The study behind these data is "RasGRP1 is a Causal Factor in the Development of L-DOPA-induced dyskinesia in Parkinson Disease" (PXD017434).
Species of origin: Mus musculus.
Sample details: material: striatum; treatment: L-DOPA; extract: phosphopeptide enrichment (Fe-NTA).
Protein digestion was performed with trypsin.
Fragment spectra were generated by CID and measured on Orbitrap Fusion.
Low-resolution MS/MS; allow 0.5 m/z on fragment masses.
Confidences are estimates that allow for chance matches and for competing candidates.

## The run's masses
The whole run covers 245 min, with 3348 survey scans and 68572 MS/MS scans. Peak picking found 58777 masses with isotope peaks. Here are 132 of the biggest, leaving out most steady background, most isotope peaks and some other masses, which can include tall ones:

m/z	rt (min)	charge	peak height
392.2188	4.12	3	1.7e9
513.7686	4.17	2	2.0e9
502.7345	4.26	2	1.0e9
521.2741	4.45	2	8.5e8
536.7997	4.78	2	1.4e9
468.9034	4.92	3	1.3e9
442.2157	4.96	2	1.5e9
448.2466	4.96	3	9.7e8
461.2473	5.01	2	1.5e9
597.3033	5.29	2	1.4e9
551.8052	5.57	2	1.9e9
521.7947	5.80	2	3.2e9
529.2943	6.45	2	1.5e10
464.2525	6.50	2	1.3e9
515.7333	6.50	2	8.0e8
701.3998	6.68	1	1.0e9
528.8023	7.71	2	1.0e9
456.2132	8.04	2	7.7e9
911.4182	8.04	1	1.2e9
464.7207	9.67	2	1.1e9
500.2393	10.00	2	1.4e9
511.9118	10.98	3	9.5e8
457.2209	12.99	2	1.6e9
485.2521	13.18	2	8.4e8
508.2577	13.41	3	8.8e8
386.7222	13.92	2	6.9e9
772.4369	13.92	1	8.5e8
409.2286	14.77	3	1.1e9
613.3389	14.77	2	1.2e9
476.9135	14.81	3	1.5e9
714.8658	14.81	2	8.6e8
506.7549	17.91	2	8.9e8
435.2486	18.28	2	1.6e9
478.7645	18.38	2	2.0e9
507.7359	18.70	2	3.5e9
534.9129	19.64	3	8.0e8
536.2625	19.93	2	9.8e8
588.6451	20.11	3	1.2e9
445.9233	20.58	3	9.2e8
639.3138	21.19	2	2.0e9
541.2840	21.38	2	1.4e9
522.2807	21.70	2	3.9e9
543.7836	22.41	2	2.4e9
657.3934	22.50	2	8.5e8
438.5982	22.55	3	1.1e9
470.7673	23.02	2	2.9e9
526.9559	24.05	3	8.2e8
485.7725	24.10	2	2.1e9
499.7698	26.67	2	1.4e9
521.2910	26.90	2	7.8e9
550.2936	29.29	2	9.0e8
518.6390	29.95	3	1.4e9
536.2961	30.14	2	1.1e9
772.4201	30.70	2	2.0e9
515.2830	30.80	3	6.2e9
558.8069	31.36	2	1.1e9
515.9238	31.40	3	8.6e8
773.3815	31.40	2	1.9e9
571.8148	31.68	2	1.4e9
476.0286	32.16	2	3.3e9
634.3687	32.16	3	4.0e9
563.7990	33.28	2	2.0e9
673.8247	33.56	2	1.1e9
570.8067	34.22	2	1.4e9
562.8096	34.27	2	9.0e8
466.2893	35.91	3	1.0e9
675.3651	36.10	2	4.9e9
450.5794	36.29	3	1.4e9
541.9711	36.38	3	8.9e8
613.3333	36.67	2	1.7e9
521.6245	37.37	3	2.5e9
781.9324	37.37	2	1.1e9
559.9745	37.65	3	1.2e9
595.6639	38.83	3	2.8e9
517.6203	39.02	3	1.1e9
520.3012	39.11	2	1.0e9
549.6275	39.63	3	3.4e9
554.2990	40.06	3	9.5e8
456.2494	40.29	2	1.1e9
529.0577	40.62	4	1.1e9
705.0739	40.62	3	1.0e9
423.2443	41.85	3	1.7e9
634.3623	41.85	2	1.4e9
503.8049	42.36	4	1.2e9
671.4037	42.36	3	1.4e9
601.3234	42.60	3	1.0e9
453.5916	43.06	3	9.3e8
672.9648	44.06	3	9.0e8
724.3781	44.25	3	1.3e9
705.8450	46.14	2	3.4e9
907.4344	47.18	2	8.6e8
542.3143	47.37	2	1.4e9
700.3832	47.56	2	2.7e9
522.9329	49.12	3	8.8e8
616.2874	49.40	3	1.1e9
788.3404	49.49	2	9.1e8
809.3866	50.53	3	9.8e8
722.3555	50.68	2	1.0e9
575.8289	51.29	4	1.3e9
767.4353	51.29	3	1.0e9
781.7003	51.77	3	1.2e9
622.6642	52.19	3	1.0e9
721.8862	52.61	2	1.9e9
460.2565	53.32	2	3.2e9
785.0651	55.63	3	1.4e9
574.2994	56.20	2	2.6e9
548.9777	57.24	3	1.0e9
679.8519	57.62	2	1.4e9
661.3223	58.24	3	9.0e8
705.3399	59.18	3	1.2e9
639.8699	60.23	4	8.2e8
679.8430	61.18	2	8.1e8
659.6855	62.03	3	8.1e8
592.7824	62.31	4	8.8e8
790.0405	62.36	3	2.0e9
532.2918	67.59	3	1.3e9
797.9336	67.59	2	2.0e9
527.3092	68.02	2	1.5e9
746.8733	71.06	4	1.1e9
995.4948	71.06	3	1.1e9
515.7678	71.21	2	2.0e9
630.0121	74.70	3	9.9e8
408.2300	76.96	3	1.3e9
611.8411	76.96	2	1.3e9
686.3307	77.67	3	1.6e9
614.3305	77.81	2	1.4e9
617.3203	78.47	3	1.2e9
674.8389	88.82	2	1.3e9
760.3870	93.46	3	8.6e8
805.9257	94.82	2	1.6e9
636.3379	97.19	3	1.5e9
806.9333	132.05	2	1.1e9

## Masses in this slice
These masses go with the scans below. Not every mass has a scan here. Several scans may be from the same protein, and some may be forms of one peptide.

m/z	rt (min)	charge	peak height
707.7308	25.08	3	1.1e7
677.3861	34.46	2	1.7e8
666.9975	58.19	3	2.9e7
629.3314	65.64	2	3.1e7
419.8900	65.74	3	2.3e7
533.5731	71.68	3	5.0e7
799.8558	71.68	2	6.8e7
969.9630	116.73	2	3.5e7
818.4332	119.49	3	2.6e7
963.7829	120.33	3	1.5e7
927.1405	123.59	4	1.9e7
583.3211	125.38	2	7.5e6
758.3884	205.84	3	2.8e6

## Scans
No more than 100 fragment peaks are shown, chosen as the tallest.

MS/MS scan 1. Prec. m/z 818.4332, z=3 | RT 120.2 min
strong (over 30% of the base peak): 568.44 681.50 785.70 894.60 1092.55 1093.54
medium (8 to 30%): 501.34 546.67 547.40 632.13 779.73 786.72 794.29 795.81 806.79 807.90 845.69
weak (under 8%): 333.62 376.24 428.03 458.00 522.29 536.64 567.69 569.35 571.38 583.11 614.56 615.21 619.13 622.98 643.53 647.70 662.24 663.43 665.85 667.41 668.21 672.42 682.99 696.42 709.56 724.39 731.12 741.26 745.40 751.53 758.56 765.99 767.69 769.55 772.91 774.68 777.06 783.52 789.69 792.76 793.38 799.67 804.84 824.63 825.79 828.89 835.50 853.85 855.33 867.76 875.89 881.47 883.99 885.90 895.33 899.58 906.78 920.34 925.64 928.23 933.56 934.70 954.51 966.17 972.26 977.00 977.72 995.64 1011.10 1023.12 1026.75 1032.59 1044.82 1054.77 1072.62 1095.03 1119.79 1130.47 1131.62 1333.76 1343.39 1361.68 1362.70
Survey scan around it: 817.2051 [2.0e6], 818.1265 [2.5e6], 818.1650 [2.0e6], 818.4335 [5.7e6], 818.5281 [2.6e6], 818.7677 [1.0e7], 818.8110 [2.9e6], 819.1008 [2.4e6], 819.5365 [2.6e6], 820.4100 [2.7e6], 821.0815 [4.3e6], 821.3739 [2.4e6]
Sequence: (tmt)-RLSPPGGSGS(ph)GVPGGGPLLPTAGR, 45%; alternatively (tmt)-RLSPPGGS(ph)GSGVPGGGPLLPTAGR, 35%; alternatively (tmt)-RLS(ph)PPGGSGSGVPGGGPLLPTAGR, 15%
These differ only in where the modification sits.
Protein: Neuroligin-2 (Nlgn2, Q69ZK9)
Peak annotations, assuming the first:
501.34,y5
824.63,y8
881.47,y9
995.64,y11
1092.55,y12
546.67,y12^2+
894.60,b7
1361.68,b12
681.50,b12^2+
568.44,b3-H2O
928.23,b19-H3PO4^2+
632.13,b11^2+ or b12-H3PO4^2+
806.79,b16-H2O^2+ or b16-NH3^2+
785.70,prec-H3PO4^3+
825.79,y8 13C
1093.54,y12 13C

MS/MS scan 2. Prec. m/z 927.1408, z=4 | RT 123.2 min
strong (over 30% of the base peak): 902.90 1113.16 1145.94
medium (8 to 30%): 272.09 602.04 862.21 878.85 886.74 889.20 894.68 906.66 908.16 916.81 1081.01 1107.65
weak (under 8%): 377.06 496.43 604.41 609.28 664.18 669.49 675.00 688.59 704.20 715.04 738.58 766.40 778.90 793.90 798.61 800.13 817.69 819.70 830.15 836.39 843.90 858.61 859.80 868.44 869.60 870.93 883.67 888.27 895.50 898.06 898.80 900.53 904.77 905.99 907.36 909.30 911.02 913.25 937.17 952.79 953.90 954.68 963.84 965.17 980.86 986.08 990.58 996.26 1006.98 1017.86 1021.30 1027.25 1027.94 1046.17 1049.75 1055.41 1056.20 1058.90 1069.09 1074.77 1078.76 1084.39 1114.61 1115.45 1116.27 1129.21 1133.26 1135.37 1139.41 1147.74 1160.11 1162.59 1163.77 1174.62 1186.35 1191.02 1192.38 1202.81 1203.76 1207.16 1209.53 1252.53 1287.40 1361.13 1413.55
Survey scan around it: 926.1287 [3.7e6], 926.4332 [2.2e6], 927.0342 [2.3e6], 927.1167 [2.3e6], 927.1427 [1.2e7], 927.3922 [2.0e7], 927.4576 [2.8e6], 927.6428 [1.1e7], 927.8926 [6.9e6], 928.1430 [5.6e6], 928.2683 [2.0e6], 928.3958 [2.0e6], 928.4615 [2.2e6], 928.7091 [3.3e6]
Sequence: (tmt)-VQIPVSHPDPEPVS(ph)DNEDDS(ph)YDEEVHDPR, 60%; alternatively (tmt)-VQIPVSHPDPEPVS(ph)DNEDDSY(ph)DEEVHDPR, 40%
These differ only in where the modification sits.
Protein: Tight junction protein 1 (Tjp1, P39447)
Peak annotations, assuming the first:
272.09,y2
766.40,b5
990.58,b7
1202.81,b9
602.04,b9^2+
1145.94,b27^3+
1113.16,b27-H3PO4^3+
902.90,prec-H3PO4^4+

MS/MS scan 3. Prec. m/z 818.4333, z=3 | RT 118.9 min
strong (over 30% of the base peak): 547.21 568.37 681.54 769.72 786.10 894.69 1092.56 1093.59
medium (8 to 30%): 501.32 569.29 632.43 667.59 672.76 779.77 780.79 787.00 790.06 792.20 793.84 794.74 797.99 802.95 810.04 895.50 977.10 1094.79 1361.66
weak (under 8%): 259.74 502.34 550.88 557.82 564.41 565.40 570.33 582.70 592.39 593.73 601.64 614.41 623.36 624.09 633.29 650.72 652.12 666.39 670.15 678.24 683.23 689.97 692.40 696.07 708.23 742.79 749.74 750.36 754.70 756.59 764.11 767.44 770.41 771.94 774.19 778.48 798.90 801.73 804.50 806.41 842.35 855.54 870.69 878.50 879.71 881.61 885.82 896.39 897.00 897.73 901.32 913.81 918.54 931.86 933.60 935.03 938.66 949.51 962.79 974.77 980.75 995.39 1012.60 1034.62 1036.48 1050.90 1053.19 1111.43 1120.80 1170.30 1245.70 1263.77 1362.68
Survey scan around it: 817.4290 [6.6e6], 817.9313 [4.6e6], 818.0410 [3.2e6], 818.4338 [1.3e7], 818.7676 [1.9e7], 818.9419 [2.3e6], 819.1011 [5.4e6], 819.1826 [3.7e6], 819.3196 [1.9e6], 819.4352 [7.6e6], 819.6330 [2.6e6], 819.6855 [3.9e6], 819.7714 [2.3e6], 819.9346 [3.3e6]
Sequence: (tmt)-RLSPPGGSGS(ph)GVPGGGPLLPTAGR, 70%; alternatively (tmt)-RLSPPGGS(ph)GSGVPGGGPLLPTAGR, 20%; alternatively (tmt)-RLS(ph)PPGGSGSGVPGGGPLLPTAGR, 5%
These differ only in where the modification sits.
Protein: Neuroligin-2 (Nlgn2, Q69ZK9)
Peak annotations, assuming the first:
501.32,y5
614.41,y6
881.61,y9
938.66,y10
1092.56,y12
547.21,y12^2+
1034.62,y23^2+
894.69,b7
1361.66,b12
681.54,b12^2+
977.10,b19^2+
568.37,b3-H2O
1263.77,b12-H3PO4
672.76,b12-H2O^2+ or b12-NH3^2+
780.79,y17^2+ or b5
786.10,prec-H3PO4^3+
502.34,y5 13C
569.29,b3-H2O 13C
895.50,b7 13C
1093.59,y12 13C
1362.68,b12 13C

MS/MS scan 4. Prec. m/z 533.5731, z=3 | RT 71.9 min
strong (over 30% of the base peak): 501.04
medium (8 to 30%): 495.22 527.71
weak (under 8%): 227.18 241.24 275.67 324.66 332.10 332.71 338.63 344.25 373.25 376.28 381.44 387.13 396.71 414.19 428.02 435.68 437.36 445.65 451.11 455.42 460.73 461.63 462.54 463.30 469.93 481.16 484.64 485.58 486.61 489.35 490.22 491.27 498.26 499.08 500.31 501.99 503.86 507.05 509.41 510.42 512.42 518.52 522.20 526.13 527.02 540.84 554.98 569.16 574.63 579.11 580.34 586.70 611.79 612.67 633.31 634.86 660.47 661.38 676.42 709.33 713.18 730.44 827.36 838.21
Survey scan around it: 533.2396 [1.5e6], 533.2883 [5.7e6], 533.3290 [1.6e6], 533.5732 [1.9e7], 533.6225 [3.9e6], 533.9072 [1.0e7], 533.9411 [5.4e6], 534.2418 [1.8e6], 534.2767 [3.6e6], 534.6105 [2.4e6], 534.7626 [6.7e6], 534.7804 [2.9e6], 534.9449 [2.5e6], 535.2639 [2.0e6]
Sequence: (tmt)-NHS(ph)LEEEFER, 99%
Protein: PEX5-related protein (Pex5l, Q8C437)
Peak annotations:
451.11,y3
580.34,y4
709.33,y5
510.42,b6^2+
275.67,b3-H3PO4^2+
396.71,b5-H3PO4^2+
501.04,prec-H3PO4^3+
527.71,prec-H2O^3+

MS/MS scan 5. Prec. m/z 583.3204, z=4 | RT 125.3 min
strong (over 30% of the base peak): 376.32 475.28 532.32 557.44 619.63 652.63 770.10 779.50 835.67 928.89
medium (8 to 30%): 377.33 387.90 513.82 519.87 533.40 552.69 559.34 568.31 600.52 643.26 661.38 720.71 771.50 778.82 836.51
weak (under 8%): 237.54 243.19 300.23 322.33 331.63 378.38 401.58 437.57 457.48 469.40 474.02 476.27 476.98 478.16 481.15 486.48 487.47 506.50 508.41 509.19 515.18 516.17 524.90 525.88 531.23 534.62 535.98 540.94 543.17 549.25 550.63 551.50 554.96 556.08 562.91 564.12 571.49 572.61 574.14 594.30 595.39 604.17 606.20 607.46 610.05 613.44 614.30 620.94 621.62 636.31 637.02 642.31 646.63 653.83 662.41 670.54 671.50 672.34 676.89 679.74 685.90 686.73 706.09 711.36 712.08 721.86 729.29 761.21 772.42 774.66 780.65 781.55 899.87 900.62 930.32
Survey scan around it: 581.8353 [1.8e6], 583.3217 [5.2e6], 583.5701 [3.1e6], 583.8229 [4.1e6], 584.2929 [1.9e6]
Sequence: (tmt)-MSK(tmt)S(ph)PVDSSVLEGVK(tmt), 80%; alternatively (tmt)-MS(ph)K(tmt)SPVDSSVLEGVK(tmt), 10%; alternatively (tmt)-MSK(tmt)SPVDS(ph)SVLEGVK(tmt), 5%
These differ only in where the modification sits.
Protein: PEX5-related protein (Pex5l, Q8C437)
Peak annotations, assuming the first:
376.32,y1
475.28,y2
532.32,y3
661.38,y4
387.90,y5^2+
642.31,b7^2+
778.82,b10^2+
835.67,b11^2+
643.26,y4-H2O
770.10,b10-H2O^2+
720.71,b9-H2O^2+ or b9-NH3^2+
928.89,b13^2+ or b14-H3PO4^2+
377.33,y1 13C
476.27,y2 13C
533.40,y3 13C
662.41,y4 13C

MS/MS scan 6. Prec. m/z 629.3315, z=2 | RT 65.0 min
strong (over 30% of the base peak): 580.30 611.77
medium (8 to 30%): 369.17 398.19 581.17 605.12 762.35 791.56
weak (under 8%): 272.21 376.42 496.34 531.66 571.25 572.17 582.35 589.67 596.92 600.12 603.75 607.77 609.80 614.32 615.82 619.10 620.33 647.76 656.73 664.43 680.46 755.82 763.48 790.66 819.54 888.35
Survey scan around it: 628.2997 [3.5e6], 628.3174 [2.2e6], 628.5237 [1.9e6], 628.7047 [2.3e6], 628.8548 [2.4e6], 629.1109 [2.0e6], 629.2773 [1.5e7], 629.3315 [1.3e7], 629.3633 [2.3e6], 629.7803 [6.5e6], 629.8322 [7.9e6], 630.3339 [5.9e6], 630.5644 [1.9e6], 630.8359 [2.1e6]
Sequence: (tmt)-EHLLS(ph)PPR, 99%
Protein: Protein shisa-7 (Shisa7, Q8C3Q5)
Peak annotations:
272.21,y2
369.17,y3
762.35,y6
496.34,b2
664.43,y6-H3PO4
791.56,b5-H3PO4
888.35,b6-H3PO4
580.30,prec-H3PO4^2+
763.48,y6 13C

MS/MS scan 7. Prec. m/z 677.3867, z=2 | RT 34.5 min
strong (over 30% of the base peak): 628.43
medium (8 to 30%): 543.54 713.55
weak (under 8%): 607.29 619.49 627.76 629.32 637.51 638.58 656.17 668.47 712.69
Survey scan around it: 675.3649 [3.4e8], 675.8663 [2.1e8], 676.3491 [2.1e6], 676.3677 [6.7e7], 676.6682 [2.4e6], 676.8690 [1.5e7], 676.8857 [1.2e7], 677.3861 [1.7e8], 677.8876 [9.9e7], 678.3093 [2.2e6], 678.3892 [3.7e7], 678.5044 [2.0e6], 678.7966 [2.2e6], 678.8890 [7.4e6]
Sequence: (tmt)-K(tmt)GS(ph)PGLTR, 60%
Protein: PEX5-related protein (Pex5l, Q8C437), if the peptide is right
Peak annotations:
543.54,y5
713.55,b3-H3PO4
628.43,prec-H3PO4^2+
668.47,prec-H2O^2+

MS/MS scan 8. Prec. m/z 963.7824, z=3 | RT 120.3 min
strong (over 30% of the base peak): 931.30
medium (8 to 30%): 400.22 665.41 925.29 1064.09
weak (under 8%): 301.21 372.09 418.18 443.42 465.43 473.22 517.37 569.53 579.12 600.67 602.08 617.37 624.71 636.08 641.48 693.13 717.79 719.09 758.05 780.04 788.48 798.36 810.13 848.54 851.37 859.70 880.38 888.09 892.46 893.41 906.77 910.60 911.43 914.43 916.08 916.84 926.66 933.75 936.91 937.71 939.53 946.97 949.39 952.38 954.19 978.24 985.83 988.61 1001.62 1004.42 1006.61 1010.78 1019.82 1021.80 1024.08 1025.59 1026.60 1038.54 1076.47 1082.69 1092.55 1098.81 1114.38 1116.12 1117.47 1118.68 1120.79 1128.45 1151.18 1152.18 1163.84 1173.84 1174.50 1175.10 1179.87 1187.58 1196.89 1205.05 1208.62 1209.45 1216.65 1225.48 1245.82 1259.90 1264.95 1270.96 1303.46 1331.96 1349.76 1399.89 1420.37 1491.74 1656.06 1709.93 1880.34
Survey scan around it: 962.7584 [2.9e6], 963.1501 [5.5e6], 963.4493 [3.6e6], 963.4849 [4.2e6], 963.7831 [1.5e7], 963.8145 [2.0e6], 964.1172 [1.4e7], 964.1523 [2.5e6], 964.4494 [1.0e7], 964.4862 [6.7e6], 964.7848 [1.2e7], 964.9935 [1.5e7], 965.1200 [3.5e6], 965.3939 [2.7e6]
Sequence: (tmt)-AVPVS(ph)PSAVEEDEDEDGHTVVATAR, 95%
Protein: Tight junction protein 1 (Tjp1, P39447)
Peak annotations:
418.18,y4
517.37,y5
758.05,y14^2+
1064.09,y20^2+
301.21,b1
1117.47,b9
665.41,b5-H3PO4
400.22,b2 or y4-H2O
931.30,prec-H3PO4^3+

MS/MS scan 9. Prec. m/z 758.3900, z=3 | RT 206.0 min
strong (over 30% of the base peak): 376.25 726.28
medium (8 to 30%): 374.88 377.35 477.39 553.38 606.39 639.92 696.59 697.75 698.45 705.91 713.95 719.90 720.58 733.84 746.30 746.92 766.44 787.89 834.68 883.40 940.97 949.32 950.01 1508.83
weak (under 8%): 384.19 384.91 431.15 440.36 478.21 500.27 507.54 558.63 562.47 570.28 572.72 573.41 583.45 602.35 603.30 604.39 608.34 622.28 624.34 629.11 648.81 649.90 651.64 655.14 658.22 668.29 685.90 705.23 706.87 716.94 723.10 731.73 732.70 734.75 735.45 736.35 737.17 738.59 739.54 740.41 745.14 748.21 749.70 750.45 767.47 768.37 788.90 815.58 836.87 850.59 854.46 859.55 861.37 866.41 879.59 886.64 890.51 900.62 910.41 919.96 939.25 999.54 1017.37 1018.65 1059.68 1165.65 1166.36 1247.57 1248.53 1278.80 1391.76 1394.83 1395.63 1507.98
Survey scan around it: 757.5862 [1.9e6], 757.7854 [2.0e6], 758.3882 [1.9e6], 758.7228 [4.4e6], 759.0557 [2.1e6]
Sequence: (tmt)-PLLS(ph)PSIDDFLC(cam)ETK(tmt), 95%
Protein: PEX5-related protein (Pex5l, Q8C437)
Peak annotations:
376.25,y1
477.39,y2
606.39,y3
766.44,y4
879.59,y5
440.36,b2
553.38,b3
1247.57,b9
624.34,b9^2+
1394.83,b10
697.75,b10^2+
834.68,b12^2+
949.32,b14^2+
719.90,y10-H2O^2+
999.54,b7-H2O
900.62,b14-H3PO4^2+
377.35,y1 13C
478.21,y2 13C
767.47,y4 13C
1248.53,b9 13C

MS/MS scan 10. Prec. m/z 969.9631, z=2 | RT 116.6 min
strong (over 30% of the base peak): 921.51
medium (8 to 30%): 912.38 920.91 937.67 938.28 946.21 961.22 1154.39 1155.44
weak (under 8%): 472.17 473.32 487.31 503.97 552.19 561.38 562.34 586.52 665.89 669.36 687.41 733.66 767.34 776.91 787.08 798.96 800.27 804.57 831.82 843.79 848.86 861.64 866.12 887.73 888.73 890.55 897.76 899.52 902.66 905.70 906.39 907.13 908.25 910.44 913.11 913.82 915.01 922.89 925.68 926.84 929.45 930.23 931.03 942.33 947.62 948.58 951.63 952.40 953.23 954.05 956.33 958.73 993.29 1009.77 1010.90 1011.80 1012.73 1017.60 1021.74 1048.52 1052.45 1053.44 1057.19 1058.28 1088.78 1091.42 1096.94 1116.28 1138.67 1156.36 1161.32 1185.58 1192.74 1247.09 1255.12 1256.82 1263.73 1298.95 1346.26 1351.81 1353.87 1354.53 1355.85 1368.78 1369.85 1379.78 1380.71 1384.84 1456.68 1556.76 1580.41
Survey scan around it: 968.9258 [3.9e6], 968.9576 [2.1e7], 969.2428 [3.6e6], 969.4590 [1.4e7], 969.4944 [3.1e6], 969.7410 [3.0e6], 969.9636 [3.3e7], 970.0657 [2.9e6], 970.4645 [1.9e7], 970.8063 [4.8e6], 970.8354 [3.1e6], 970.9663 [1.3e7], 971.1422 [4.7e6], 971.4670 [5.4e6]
Sequence: (tmt)-S(ph)SSLTPGLGGPDSMAPR, 35%; alternatively (tmt)-SSS(ph)LTPGLGGPDSMAPR, 35%; alternatively (tmt)-SS(ph)SLTPGLGGPDSMAPR, 25%
These differ only in where the modification sits.
Protein: Protein shisa-7 (Shisa7, Q8C3Q5)
Peak annotations, assuming the first:
561.38,y5
1154.39,y12
1368.78,y14
1052.45,b8
473.32,b3-H3PO4
586.52,b4-H3PO4
687.41,b5-H3PO4
767.34,b5-H2O
920.91,prec-H3PO4^2+
961.22,prec-H2O^2+
562.34,y5 13C
1053.44,b8 13C

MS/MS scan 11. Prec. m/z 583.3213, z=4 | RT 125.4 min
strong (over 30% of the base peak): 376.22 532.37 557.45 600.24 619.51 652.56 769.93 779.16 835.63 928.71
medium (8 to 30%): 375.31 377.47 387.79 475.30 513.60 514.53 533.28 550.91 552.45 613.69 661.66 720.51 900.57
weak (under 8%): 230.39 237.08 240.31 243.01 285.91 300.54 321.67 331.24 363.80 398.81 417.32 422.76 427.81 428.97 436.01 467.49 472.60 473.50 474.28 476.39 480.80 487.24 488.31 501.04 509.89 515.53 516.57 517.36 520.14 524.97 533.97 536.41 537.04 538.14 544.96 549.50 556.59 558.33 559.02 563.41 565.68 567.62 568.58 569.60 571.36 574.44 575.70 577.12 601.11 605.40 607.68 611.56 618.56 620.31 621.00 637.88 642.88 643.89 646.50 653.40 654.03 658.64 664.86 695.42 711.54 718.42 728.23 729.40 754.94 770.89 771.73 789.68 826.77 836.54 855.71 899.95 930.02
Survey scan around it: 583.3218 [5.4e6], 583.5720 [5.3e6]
Sequence: (tmt)-MSK(tmt)SPVDS(ph)SVLEGVK(tmt), 50%; alternatively (tmt)-MSK(tmt)S(ph)PVDSSVLEGVK(tmt), 30%; alternatively (tmt)-MSK(tmt)SPVDSS(ph)VLEGVK(tmt), 15%
These differ only in where the modification sits.
Protein: PEX5-related protein (Pex5l, Q8C437)
Peak annotations, assuming the first:
376.22,y1
475.30,y2
532.37,y3
387.79,y5^2+
779.16,b10^2+
835.63,b11^2+
928.71,b13^2+
769.93,b10-H2O^2+
476.39,y2 13C
533.28,y3 13C

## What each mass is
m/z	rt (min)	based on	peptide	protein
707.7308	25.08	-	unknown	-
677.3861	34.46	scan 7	(tmt)-K(tmt)GS(ph)PGLTR (uncertain)	Pex5l, if the peptide is right
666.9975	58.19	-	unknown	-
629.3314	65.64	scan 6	(tmt)-EHLLS(ph)PPR	Shisa7
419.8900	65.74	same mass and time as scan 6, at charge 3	(tmt)-EHLLS(ph)PPR	Shisa7
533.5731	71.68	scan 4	(tmt)-NHS(ph)LEEEFER	Pex5l
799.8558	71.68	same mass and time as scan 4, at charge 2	(tmt)-NHS(ph)LEEEFER	Pex5l
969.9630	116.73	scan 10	(tmt)-S(ph)SSLTPGLGGPDSMAPR (site uncertain)	Shisa7
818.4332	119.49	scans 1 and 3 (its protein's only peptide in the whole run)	(tmt)-RLSPPGGSGS(ph)GVPGGGPLLPTAGR (site uncertain)	Nlgn2 (rests on one peptide)
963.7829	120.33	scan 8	(tmt)-AVPVS(ph)PSAVEEDEDEDGHTVVATAR	Tjp1
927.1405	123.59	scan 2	(tmt)-VQIPVSHPDPEPVS(ph)DNEDDS(ph)YDEEVHDPR (site uncertain)	Tjp1
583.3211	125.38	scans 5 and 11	(tmt)-MSK(tmt)S(ph)PVDSSVLEGVK(tmt) (site uncertain)	Pex5l
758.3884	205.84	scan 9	(tmt)-PLLS(ph)PSIDDFLC(cam)ETK(tmt)	Pex5l

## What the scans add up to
- Scans 2 and 8: 2 peptides of Tight junction protein 1 (Tjp1, P39447). These scans cover residues 112-140 and 1610-1634 of its 1745 residues.
- Scans 4, 5, 9 and 11: 3 peptides of PEX5-related protein (Pex5l, Q8C437). These scans cover residues 17-31, 200-209 and 385-399 of its 567 residues. Scan 7 may belong here too.
- Scans 6 and 10: 2 peptides of Protein shisa-7 (Shisa7, Q8C3Q5). These scans cover residues 248-264 and 447-454 of its 558 residues.